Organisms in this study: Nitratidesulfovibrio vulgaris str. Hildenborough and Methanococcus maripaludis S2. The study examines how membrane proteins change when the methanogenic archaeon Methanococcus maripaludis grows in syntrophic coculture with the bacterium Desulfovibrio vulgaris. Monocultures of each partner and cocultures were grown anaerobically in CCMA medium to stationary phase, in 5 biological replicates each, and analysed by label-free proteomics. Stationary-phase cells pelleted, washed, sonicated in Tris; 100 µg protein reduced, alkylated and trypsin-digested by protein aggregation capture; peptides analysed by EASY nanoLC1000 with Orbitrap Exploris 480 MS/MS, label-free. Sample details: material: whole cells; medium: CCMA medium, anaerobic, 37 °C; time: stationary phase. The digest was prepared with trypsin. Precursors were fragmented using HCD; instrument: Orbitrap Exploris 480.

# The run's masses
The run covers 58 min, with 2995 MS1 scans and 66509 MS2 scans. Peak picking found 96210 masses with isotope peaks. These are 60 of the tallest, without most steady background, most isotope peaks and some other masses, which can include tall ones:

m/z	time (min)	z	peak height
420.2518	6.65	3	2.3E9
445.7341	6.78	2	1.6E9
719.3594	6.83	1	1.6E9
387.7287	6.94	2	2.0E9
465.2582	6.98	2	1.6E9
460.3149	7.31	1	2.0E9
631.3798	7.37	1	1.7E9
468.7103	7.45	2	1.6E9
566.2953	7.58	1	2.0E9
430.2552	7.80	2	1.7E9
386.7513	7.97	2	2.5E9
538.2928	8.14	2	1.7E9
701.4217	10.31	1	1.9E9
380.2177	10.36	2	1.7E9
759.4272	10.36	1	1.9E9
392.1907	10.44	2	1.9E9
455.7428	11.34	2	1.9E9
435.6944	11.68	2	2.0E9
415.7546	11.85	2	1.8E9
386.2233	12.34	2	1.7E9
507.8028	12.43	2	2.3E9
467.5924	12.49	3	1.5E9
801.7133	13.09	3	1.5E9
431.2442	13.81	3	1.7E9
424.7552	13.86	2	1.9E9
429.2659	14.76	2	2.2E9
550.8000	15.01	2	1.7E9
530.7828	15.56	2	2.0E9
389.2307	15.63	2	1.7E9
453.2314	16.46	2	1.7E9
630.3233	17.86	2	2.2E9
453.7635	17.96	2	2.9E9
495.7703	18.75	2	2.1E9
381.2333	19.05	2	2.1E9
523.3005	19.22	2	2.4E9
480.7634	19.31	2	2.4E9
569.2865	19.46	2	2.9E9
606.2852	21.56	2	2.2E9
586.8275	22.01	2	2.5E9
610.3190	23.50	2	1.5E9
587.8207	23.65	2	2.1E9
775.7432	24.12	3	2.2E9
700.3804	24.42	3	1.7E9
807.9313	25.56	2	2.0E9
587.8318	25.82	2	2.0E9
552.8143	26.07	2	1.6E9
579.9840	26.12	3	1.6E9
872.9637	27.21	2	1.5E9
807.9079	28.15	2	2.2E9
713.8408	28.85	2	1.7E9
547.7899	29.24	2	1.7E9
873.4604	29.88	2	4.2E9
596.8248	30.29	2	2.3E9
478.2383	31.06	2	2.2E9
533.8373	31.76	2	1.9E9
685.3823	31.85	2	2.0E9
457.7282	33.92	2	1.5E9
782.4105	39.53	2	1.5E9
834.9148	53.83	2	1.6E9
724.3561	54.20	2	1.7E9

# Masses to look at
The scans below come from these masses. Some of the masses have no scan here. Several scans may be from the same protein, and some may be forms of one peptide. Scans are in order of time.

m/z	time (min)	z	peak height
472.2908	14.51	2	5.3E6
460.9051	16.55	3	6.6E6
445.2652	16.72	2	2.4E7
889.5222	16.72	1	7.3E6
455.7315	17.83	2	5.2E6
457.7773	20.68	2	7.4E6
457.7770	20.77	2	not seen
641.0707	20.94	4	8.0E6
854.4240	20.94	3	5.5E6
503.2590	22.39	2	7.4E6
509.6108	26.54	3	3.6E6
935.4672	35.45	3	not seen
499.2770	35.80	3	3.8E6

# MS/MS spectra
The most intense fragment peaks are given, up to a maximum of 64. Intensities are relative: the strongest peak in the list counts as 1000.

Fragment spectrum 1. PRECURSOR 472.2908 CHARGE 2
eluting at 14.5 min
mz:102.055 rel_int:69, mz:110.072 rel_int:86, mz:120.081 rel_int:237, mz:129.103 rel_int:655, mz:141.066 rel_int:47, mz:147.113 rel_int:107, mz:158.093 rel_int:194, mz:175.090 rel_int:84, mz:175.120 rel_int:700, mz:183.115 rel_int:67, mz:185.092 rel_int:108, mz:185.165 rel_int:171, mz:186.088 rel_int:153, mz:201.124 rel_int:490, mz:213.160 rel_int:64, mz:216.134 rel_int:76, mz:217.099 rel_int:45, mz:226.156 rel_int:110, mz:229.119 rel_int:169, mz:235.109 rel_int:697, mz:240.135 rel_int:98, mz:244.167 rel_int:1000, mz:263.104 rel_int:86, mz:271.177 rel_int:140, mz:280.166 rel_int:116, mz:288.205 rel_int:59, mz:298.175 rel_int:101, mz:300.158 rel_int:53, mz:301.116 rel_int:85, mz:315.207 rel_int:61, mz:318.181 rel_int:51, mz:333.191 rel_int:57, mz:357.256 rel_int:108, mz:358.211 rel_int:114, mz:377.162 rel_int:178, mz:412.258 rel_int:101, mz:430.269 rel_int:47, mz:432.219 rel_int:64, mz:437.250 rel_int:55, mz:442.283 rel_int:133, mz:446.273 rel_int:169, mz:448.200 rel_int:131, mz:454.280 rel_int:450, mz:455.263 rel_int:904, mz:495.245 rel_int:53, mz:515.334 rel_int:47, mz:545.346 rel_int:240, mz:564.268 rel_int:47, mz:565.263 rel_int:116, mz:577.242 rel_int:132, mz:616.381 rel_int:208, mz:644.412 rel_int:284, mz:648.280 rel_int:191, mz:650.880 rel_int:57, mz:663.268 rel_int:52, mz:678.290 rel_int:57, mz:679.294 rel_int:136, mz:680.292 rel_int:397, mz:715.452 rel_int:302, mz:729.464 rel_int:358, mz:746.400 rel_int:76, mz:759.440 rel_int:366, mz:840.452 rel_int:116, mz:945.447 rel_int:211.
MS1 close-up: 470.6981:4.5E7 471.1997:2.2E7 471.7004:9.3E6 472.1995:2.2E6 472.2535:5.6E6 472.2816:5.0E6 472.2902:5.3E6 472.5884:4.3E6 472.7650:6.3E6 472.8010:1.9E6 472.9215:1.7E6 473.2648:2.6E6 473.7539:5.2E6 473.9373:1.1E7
Interpreted peaks: no ion series assigned
Top candidate: unknown

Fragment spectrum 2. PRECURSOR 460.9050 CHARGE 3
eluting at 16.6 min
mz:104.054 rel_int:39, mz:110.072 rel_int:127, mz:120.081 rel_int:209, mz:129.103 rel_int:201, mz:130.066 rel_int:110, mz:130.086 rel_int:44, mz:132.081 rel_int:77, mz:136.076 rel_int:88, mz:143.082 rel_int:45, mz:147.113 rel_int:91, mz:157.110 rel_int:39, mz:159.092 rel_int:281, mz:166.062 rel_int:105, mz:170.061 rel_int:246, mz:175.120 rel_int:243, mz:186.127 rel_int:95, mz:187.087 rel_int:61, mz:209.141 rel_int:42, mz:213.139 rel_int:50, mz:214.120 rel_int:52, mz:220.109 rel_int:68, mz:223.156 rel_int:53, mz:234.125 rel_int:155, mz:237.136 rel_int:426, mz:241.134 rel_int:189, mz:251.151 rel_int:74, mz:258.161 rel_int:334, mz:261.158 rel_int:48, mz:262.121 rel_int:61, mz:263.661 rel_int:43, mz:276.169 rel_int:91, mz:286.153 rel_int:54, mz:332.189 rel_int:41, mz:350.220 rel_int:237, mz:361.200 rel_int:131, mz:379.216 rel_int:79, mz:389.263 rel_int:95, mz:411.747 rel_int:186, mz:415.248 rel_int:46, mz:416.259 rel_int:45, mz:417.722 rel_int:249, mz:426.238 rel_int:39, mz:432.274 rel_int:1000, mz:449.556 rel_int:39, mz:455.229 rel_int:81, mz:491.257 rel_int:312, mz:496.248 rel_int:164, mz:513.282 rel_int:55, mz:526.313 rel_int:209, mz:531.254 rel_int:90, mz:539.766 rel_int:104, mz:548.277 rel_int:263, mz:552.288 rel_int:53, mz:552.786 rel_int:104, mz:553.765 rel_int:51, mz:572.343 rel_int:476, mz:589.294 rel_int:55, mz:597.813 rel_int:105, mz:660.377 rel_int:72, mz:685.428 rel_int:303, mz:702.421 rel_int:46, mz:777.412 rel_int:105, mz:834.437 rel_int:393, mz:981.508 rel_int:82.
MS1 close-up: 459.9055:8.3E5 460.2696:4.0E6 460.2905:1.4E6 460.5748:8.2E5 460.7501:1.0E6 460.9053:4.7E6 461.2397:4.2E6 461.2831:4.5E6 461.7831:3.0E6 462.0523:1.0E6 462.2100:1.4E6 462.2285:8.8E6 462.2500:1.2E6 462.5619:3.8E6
Interpreted peaks: 175.120: y1 +R, 276.169: y2 +T, 526.313: y4 +HI, 263.661: y4 2+, 332.189: y5 2+ +H, 777.412: y7 +GG, 834.437: y8 +G, 417.722: y8 2+, 981.508: y9 +F, 491.257: y9 2+, 548.277: y10 2+ +N, 597.813: y11 2+ +V, 286.153: b2 +WV, 157.110: y1-H2O, 539.766: y10-NH3 2+, 589.294: y11-NH3 2+, 258.161: a2, 455.229: prec-NH3 3+, 262.121: FGG internal, 110.072: H immonium, 120.081: F immonium, 159.092: W immonium
Top candidate: WVNFGGGHHITR
Est. probability: 0.99
Other possibilities: none
Source protein: Carboxynorspermidine/carboxyspermidine decarboxylase (nspC, Q72EZ9, Nitratidesulfovibrio vulgaris)

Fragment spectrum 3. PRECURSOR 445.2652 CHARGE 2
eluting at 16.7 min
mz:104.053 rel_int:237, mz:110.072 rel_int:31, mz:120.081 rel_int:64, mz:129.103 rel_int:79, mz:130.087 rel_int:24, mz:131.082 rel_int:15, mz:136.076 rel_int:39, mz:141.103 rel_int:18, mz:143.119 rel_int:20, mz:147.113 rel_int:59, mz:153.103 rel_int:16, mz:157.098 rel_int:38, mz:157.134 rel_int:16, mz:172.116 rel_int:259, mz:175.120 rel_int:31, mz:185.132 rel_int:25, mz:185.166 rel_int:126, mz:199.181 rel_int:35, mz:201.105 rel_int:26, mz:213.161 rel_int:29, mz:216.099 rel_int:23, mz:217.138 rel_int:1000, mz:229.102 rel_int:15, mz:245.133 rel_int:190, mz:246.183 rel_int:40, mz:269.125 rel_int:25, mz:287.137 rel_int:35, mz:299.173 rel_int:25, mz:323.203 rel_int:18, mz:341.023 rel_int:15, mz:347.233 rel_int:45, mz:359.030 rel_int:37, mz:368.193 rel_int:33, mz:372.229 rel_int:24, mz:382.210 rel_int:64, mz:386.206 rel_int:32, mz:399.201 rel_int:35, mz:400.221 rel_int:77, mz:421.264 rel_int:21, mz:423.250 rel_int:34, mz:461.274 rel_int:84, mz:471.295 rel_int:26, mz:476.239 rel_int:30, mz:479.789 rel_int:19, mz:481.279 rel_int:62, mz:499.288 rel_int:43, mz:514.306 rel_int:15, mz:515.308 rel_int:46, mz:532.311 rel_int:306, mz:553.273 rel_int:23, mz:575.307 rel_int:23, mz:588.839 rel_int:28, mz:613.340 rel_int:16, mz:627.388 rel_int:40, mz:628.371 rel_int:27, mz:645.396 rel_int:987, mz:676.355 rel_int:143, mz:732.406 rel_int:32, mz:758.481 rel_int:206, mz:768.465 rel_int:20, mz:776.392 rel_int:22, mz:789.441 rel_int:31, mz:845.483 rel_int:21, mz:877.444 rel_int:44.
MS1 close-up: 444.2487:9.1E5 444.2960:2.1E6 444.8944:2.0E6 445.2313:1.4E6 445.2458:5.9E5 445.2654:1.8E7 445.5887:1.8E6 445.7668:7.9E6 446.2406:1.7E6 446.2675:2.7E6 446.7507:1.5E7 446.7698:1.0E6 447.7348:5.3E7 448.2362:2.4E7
Interpreted peaks: 147.113: y1 +K, 246.183: y2 +V, 347.233: y3 +T, 461.274: y4 +N, 532.311: y5 +A, 645.396: y6 +I, 323.203: y6 2+, 758.481: y7 +I, 245.133: b2 +MI, 129.103: y1-H2O, 130.087: y1-NH3, 514.306: y5-H2O, 627.388: y6-H2O, 628.371: y6-NH3, 217.138: a2, 216.099: NT internal, 269.125: ANT-H2O internal, 287.137: ANT internal, 299.173: IAN internal, 386.206: ANTV internal, 400.221: IANT internal, 104.053: M immonium
Top candidate: MIIANTVK
Est. probability: 0.99
Other possibilities: none
Source protein: Transketolase, N terminal half (MMP1115, Q6LY76, Methanococcus maripaludis)

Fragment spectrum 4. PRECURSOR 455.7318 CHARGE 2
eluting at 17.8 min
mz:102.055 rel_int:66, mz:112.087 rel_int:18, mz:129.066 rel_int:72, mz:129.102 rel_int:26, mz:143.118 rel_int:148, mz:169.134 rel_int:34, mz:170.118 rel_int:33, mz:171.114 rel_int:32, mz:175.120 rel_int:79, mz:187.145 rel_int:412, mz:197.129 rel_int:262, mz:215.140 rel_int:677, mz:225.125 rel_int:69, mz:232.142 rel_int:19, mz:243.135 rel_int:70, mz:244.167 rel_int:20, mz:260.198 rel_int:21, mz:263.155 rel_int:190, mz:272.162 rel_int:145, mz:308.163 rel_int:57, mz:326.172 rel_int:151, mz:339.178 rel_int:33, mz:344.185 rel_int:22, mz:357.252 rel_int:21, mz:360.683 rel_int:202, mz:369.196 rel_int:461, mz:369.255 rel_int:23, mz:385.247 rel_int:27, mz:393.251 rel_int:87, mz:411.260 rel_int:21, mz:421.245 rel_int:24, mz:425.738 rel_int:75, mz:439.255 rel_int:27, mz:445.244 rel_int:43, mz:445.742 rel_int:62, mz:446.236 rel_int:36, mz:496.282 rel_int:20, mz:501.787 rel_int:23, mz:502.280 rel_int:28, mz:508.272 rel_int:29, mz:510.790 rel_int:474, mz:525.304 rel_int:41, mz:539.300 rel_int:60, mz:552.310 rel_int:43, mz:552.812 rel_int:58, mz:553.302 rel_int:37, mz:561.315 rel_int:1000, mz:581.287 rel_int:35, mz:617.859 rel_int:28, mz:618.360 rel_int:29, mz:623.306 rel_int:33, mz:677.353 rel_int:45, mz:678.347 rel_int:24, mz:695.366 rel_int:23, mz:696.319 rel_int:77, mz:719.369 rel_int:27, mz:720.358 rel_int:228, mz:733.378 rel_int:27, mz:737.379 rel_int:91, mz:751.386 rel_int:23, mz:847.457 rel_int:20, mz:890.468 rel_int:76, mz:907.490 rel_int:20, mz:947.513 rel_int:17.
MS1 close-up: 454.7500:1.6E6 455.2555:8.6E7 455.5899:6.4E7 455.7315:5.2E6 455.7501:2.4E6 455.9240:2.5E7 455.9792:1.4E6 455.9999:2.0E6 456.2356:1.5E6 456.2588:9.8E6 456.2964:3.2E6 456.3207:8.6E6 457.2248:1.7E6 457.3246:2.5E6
Interpreted peaks: 581.287: y5, 696.319: y6 +D, 215.140: b2 +TL, 129.102: y1-H2O, 197.129: b2-H2O, 187.145: a2, 102.055: E immonium
Top candidate: TLDAFESK
Est. probability: 0.85
Other possibilities: none
Source protein: Carboxynorspermidine/carboxyspermidine decarboxylase (nspC, Q72EZ9, Nitratidesulfovibrio vulgaris)

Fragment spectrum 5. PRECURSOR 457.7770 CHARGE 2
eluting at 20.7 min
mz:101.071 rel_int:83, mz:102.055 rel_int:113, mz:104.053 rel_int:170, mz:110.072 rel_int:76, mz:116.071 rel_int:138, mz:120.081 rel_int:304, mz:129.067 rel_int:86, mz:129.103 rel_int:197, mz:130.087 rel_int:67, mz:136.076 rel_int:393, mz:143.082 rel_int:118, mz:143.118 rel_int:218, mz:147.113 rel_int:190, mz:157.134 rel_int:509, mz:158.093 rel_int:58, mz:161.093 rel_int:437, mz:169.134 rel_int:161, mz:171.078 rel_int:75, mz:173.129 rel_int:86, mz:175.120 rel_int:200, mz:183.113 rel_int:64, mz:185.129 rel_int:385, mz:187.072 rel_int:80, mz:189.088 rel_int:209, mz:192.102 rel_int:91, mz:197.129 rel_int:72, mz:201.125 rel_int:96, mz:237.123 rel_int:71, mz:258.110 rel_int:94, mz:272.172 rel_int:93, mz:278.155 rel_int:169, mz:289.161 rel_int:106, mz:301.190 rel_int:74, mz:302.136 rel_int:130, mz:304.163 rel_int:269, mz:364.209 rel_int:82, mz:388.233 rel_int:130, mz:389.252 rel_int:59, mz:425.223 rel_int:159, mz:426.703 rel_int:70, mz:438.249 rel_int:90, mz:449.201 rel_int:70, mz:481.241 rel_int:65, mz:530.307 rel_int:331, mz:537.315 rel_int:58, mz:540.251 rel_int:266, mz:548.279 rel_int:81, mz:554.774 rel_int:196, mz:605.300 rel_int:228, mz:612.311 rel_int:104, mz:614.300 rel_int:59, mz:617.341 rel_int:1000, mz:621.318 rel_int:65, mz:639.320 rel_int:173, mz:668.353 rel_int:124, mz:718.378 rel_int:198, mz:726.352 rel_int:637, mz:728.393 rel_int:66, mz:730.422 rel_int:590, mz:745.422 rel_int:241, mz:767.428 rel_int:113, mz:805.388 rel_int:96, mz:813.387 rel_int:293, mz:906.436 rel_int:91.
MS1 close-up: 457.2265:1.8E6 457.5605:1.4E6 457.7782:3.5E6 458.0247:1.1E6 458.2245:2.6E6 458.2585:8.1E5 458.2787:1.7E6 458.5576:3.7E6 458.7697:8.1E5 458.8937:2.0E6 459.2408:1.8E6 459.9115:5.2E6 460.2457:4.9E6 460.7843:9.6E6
Interpreted peaks: 175.120: y1 +R, 289.161: y3 +GG, 388.233: y4 +V, 530.307: y6 +AA, 617.341: y7 +S, 730.422: y8 +L, 185.129: b2 +AL, 158.093: y1-NH3, 157.134: a2
Top candidate: ALLSAAVGGR
Est. probability: 0.99
Other possibilities: none
Source protein: Chemotaxis protein CheA (cheA-2, Q72AN2, Nitratidesulfovibrio vulgaris)

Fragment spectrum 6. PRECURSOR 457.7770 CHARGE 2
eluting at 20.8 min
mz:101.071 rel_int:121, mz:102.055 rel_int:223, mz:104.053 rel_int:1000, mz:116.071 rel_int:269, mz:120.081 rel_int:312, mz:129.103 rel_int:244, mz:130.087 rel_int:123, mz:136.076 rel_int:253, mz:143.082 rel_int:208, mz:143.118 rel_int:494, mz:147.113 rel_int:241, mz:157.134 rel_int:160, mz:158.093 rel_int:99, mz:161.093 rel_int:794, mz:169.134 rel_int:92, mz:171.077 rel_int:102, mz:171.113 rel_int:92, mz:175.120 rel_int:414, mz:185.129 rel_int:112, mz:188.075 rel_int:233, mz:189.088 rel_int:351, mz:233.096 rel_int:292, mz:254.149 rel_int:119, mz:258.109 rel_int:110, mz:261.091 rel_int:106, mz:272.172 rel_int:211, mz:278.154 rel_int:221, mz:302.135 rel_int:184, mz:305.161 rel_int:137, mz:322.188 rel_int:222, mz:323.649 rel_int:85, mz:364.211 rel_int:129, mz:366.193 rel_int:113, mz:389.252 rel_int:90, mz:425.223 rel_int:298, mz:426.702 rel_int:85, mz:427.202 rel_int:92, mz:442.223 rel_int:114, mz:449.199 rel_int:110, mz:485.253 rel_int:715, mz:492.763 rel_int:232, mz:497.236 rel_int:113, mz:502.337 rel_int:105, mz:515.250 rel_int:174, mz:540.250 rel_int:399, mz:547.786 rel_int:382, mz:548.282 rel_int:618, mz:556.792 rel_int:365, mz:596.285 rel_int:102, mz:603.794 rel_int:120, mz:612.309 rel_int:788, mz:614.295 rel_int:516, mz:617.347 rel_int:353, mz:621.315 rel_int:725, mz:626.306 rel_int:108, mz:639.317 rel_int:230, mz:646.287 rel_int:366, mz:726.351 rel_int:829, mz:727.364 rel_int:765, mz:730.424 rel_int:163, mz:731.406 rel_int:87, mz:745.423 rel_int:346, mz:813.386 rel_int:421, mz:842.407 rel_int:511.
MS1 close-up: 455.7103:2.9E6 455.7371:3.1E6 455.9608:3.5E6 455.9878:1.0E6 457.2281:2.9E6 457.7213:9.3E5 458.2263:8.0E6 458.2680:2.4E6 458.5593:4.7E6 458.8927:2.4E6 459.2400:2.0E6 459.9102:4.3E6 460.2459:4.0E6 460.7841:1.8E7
The same precursor as scan 5 and at about the same time. The peaks in common include scan 5's b2, y1, y7 and y8.
Interpreted peaks: 175.120: y1 +R, 617.347: y7, 730.424: y8 +L, 185.129: b2 +AL, 158.093: y1-NH3, 157.134: a2
Top candidate: ALLSAAVGGR
Est. probability: 0.90
Other possibilities: none
Source protein: Chemotaxis protein CheA (cheA-2, Q72AN2, Nitratidesulfovibrio vulgaris)

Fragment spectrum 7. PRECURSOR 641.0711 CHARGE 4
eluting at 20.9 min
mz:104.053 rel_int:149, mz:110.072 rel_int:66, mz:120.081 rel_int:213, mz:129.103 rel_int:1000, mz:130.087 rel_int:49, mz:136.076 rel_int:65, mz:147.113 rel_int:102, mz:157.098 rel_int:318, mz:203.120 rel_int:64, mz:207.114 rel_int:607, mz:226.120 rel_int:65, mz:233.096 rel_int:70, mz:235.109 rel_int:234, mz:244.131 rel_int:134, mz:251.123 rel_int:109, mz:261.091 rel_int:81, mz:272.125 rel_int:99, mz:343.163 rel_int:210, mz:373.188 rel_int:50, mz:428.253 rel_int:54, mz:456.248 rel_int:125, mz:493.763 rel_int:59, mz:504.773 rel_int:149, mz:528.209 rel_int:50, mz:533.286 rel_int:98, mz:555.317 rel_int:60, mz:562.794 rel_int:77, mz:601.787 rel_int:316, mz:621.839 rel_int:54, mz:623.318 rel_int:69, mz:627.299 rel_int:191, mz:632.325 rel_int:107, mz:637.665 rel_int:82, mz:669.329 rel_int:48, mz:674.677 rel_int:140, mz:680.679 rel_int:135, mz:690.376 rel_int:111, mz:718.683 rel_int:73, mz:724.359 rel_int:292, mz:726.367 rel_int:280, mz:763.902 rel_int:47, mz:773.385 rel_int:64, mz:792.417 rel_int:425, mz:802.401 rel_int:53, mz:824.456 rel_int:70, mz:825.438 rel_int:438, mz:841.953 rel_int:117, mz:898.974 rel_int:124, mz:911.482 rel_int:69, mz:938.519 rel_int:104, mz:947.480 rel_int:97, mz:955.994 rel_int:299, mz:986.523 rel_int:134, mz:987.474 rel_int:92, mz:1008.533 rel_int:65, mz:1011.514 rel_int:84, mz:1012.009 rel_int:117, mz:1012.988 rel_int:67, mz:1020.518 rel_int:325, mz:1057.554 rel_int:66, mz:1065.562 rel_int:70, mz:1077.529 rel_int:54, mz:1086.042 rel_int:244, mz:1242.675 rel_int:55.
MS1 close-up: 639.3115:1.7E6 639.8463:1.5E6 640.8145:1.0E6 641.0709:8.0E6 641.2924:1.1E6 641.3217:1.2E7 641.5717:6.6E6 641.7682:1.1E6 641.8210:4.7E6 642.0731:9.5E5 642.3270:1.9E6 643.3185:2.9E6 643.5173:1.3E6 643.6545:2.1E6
Interpreted peaks: 147.113: y1 +K, 986.523: y8, 493.763: y8 2+, 1057.554: y9 +A, 1242.675: y11 +GK, 621.839: y11 2+, 690.376: y12 2+ +H, 763.902: y13 2+ +F, 792.417: y14 2+ +G, 841.953: y15 2+ +V, 898.974: y16 2+ +N, 955.994: y17 2+ +N, 637.665: y17 3+, 1020.518: y18 2+ +E, 680.679: y18 3+, 1086.042: y19 2+ +M, 724.359: y19 3+, 773.385: y20 3+ +F, 802.401: y21 3+ +S, 157.098: b2 +GV, 244.131: b3 +S, 130.087: y1-NH3, 947.480: y17-NH3 2+, 1011.514: y18-H2O 2+, 1012.009: y18-NH3 2+, 1077.529: y19-NH3 2+, 226.120: b3-H2O, 373.188: b4-H2O, 129.103: a2, 207.114: SF-CO internal, 233.096: ME-CO internal, 235.109: SF internal, 261.091: ME internal, 104.053: M immonium, 110.072: H immonium, 120.081: F immonium
Top candidate: GVSFMENNVGFHGKAPNKEELEK
Est. probability: 0.99
Other possibilities: none
Source protein: Transketolase, N terminal half (MMP1115, Q6LY76, Methanococcus maripaludis)

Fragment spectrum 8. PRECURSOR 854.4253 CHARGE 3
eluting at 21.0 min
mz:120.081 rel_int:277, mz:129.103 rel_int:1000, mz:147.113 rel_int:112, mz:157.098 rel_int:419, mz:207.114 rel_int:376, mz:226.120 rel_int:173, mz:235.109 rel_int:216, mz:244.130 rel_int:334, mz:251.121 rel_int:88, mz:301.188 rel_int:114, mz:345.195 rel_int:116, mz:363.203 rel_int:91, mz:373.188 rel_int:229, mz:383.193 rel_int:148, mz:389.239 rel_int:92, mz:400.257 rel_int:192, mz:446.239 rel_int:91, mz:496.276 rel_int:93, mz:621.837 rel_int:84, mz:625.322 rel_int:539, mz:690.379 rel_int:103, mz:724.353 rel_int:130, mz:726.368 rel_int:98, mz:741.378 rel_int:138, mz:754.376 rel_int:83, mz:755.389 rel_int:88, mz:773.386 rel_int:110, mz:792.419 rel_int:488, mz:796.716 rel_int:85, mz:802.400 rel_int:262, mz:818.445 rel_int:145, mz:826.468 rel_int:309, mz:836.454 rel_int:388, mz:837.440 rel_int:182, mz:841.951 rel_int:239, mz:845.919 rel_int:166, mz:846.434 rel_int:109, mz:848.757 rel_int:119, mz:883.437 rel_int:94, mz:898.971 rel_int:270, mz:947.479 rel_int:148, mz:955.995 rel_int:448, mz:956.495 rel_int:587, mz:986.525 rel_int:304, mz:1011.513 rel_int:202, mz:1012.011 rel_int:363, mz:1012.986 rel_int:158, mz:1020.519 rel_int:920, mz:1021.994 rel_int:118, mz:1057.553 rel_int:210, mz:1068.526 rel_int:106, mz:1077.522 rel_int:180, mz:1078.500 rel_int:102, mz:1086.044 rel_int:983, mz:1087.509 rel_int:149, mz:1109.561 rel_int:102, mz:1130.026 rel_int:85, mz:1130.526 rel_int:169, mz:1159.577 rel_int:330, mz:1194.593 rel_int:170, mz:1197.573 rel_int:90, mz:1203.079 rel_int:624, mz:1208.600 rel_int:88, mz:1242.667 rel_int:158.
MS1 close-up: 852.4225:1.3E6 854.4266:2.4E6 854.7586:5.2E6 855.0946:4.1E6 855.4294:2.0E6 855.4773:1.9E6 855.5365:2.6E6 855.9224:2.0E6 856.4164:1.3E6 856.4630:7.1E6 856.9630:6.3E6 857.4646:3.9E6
The same neutral mass as scan 7, at another charge and at about the same time. Recurring here: scan 7's y12 2+, y14 2+, y15 2+, y16 2+, y17 2+, y18 2+, y19 2+ and y20 3+.
Interpreted peaks: 147.113: y1 +K, 389.239: y3 +LE, 986.525: y8, 1057.553: y9 +A, 1242.667: y11 +GK, 621.837: y11 2+, 690.379: y12 2+ +H, 792.419: y14 2+ +GF, 841.951: y15 2+ +V, 898.971: y16 2+ +N, 955.995: y17 2+ +N, 1020.519: y18 2+ +E, 1086.044: y19 2+ +M, 1159.577: y20 2+ +F, 773.386: y20 3+, 1203.079: y21 2+ +S, 157.098: b2 +GV, 244.130: b3 +S, 755.389: y13-NH3 2+, 947.479: y17-NH3 2+, 1011.513: y18-H2O 2+, 1012.011: y18-NH3 2+, 1077.522: y19-NH3 2+, 226.120: b3-H2O, 373.188: b4-H2O, 1078.500: b20-NH3 2+, 129.103: a2, 848.757: prec-NH3 3+, 207.114: SF-CO internal, 235.109: SF internal, 120.081: F immonium, 956.495: y17 2+ isotope
Top candidate: GVSFMENNVGFHGKAPNKEELEK
Est. probability: 0.99
Other possibilities: none
Source protein: Transketolase, N terminal half (MMP1115, Q6LY76, Methanococcus maripaludis)

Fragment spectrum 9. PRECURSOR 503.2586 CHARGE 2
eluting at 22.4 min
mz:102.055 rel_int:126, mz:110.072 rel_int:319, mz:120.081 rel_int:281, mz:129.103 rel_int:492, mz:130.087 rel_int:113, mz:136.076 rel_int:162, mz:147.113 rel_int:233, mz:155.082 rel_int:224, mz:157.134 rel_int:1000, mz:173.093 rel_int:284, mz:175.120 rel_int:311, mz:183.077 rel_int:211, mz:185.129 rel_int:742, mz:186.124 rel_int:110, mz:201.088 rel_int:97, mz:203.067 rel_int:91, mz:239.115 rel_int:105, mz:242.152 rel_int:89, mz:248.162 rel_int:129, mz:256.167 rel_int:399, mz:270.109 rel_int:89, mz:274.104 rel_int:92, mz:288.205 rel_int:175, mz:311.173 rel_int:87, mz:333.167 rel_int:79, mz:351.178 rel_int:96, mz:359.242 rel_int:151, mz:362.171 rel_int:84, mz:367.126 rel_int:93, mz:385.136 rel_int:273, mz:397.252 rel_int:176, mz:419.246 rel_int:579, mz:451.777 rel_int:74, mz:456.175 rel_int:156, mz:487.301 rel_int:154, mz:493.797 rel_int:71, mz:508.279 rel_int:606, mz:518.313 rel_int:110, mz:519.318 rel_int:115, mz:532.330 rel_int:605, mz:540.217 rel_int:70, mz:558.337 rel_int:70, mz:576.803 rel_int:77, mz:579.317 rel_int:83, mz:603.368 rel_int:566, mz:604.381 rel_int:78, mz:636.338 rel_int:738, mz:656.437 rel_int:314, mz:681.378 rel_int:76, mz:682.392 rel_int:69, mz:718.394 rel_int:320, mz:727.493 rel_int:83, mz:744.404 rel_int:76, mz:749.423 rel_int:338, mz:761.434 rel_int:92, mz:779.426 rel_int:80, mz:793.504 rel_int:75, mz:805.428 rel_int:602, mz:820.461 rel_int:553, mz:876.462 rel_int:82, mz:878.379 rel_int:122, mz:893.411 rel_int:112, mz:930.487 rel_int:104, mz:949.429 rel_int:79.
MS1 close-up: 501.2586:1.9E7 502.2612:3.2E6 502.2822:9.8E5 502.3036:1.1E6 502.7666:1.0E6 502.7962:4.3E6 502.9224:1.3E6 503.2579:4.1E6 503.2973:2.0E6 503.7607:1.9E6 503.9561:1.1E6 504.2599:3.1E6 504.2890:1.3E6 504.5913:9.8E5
Interpreted peaks: 175.120: y1 +R, 288.205: y2 +L, 419.246: y3 +M, 532.330: y4 +L, 603.368: y5 +A, 718.394: y6 +D, 805.428: y7 +S, 876.462: y8 +A, 201.088: b2 +EA, 183.077: b2-H2O, 270.109: b3-H2O, 385.136: b4-H2O, 456.175: b5-H2O, 102.055: a1, 173.093: a2, 274.104: ASD internal
Top candidate: EASDALMLR
Est. probability: 0.99
Other possibilities: none
Source protein: Chemotaxis protein CheA (cheA-2, Q72AN2, Nitratidesulfovibrio vulgaris)
Probably co-isolated: ALALGAPYTK [z=2] - 147.113: y1, 185.129: b2, 248.162: y2, 256.167: b3, 508.279: y4, 579.317: y5, 636.338: y6, 749.423: y7, 820.461: y8

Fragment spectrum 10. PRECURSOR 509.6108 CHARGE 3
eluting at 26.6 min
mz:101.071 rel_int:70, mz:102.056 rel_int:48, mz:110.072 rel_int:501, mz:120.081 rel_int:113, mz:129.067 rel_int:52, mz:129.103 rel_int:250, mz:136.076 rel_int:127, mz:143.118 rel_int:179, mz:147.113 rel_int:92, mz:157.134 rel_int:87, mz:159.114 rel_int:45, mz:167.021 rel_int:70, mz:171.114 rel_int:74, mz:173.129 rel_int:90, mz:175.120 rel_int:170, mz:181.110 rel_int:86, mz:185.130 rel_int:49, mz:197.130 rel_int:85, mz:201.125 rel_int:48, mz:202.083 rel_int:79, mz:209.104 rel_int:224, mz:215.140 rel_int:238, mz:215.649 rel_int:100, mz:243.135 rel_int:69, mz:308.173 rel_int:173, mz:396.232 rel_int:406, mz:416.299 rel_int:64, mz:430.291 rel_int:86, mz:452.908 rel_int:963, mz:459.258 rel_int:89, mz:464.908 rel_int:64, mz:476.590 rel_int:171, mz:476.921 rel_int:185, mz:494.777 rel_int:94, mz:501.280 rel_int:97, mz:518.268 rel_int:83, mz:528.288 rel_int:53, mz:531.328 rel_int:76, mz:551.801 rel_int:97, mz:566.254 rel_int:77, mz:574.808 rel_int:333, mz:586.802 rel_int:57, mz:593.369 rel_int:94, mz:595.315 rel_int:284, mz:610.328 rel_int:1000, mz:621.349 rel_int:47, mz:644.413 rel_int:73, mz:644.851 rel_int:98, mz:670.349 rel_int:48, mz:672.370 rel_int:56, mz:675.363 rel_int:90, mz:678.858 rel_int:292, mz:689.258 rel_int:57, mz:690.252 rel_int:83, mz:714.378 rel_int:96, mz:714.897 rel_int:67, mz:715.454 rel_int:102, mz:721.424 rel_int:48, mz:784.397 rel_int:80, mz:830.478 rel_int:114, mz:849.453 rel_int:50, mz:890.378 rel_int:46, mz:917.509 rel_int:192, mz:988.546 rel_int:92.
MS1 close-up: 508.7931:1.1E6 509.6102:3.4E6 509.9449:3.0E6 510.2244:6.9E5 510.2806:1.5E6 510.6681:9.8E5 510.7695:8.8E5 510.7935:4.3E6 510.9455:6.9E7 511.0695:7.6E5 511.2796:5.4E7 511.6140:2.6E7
Interpreted peaks: 175.120: y1 +R, 430.291: y3 +RV, 215.649: y3 2+, 396.232: y6 2+ +VFD, 518.268: y8 2+ +ED, 574.808: y9 2+ +L, 610.328: y10 2+ +A, 678.858: y11 2+ +H, 452.908: y11 3+, 714.378: y12 2+ +A, 476.590: y12 3+, 171.114: b2 +VA, 308.173: b3 +H, 528.288: y4-NH3, 675.363: y5-NH3, 670.349: y11-NH3 2+, 143.118: a2, 157.134: AL-CO internal, 181.110: AH-CO internal, 185.130: AL internal, 209.104: AH internal, 215.140: LE-CO internal, 243.135: LE internal, 102.056: E immonium, 110.072: H immonium, 120.081: F immonium, 476.921: y12 3+ isotope
Top candidate: VAHALEDVFDRVR
Est. probability: 0.99
Other possibilities: none
Source protein: Chemotaxis protein CheA (cheA-2, Q72AN2, Nitratidesulfovibrio vulgaris)

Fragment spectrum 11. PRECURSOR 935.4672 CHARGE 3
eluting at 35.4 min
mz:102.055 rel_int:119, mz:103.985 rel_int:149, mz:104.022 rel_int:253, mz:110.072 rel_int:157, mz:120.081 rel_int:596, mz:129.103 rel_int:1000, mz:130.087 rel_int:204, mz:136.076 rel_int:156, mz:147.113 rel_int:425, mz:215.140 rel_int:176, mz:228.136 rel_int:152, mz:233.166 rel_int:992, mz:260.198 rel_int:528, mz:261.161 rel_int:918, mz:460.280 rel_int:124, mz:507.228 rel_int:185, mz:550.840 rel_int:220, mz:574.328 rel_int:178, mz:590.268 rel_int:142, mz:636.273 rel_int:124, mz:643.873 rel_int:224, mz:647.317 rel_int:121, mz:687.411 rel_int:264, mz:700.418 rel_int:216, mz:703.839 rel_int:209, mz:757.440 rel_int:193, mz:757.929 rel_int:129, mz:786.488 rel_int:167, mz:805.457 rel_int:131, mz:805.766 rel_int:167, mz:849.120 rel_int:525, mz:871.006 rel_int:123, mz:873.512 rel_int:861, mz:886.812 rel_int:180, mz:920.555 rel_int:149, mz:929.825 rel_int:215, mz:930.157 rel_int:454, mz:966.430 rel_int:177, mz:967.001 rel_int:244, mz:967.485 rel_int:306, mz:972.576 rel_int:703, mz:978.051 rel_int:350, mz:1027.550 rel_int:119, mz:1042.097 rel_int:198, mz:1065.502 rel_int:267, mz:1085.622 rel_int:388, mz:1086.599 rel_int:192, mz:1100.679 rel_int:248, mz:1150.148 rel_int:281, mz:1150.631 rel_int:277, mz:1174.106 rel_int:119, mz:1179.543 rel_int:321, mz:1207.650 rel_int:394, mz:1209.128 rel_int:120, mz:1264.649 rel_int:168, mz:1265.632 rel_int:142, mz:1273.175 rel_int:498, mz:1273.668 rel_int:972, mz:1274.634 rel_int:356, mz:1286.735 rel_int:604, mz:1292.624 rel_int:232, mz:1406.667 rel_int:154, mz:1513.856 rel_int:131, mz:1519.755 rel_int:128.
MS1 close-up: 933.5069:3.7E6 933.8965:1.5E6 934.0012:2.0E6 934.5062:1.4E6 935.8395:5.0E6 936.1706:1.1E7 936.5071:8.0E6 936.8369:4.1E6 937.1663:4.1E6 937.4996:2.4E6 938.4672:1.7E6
Interpreted peaks: 147.113: y1 +K, 647.317: y5, 966.430: b9, 1179.543: b11 +NV, 590.268: b11 2+, 129.103: y1-H2O, 130.087: y1-NH3, 102.055: E immonium, 110.072: H immonium, 120.081: F immonium
Top candidate: GKGVSFM(+15.99)ENNVGFHGKAPNK(+42.01)EELEK
Est. probability: 0.40
Other possibilities: GKGVSFM(+15.99)ENNVGFHGK(+42.01)APNKEELEK 0.20
Source protein: Transketolase, N terminal half (MMP1115, Q6LY76, Methanococcus maripaludis), if the peptide is right

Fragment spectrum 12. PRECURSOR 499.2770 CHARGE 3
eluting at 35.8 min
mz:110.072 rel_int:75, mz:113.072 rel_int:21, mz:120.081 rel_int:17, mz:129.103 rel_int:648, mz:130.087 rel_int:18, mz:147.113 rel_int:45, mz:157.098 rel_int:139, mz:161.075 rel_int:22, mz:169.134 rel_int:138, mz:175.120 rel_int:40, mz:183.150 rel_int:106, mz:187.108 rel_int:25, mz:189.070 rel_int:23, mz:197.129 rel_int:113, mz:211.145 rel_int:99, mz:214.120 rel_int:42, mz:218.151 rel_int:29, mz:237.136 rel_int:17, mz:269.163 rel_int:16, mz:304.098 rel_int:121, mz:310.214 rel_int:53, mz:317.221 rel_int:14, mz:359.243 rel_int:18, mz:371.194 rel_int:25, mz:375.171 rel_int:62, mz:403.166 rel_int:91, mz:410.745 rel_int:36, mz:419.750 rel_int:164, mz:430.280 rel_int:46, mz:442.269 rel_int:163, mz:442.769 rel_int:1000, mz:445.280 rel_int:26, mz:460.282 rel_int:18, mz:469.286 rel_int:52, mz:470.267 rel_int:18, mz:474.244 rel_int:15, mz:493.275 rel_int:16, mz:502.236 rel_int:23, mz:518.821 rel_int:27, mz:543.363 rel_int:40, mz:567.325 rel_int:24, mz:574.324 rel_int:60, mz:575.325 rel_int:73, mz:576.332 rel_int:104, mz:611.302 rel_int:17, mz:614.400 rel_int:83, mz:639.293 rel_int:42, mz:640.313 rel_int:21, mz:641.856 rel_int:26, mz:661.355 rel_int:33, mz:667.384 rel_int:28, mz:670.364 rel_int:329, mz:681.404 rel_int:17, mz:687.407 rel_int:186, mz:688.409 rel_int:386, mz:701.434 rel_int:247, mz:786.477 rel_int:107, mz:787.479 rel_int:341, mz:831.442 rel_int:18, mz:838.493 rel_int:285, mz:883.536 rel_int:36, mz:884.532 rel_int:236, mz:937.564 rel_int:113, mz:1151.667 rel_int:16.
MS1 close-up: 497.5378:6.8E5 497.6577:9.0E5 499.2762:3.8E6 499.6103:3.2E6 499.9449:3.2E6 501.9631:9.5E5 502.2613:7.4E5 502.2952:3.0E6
Interpreted peaks: 175.120: y1 +R, 359.243: y3 +AL, 430.280: y4 +A, 543.363: y5 +I, 614.400: y6 +A, 701.434: y7 +S, 838.493: y8 +H, 419.750: y8 2+, 937.564: y9 +V, 469.286: y9 2+, 518.821: y10 2+ +V, 1151.667: y11 +D, 576.332: y11 2+, 641.856: y12 2+ +M, 670.364: y13 2+ +G, 157.098: b2 +GV, 214.120: b3 +G, 661.355: b14 2+, 410.745: y8-H2O 2+, 460.282: y9-H2O 2+, 567.325: y11-H2O 2+, 640.313: b7-H2O, 129.103: a2, 493.275: prec-H2O 3+, 161.075: GM-CO internal, 189.070: GM internal, 237.136: VH internal, 304.098: GMD internal, 403.166: VGMD internal, 110.072: H immonium
Top candidate: GVGMDVVHSAIAALR
Est. probability: 0.99
Other possibilities: none
Source protein: Chemotaxis protein CheA (cheA-2, Q72AN2, Nitratidesulfovibrio vulgaris)

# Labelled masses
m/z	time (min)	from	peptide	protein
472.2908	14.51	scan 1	unlabelled	-
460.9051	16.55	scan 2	WVNFGGGHHITR	nspC
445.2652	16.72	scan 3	MIIANTVK	Transketolase, N terminal half (Q6LY76)
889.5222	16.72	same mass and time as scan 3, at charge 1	MIIANTVK	Transketolase, N terminal half (Q6LY76)
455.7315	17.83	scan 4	TLDAFESK	nspC
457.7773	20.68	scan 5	ALLSAAVGGR	cheA-2
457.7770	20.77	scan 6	ALLSAAVGGR	cheA-2
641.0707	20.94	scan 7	GVSFMENNVGFHGKAPNKEELEK	Transketolase, N terminal half (Q6LY76)
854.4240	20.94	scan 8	GVSFMENNVGFHGKAPNKEELEK	Transketolase, N terminal half (Q6LY76)
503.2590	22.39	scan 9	EASDALMLR	cheA-2
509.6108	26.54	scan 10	VAHALEDVFDRVR	cheA-2
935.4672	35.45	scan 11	GKGVSFM(+15.99)ENNVGFHGKAPNK(+42.01)EELEK (only a guess)	Transketolase, N terminal half (Q6LY76), if the peptide is right
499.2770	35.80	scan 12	GVGMDVVHSAIAALR	cheA-2

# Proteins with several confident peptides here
- Scans 2 and 4: 2 peptides of Carboxynorspermidine/carboxyspermidine decarboxylase (nspC, Q72EZ9, Nitratidesulfovibrio vulgaris). These scans cover residues 196-203 and 213-224 of its 390 residues.
- Scans 3, 7 and 8: 2 peptides of Transketolase, N terminal half (MMP1115, Q6LY76, Methanococcus maripaludis). These scans cover residues 237-244 and 247-269 of its 275 residues. Scan 11 may belong here too.
- Scans 5, 6, 9, 10 and 12: 4 peptides of Chemotaxis protein CheA (cheA-2, Q72AN2, Nitratidesulfovibrio vulgaris). These scans cover residues 64-76, 114-122, 262-271 and 520-534 of its 697 residues.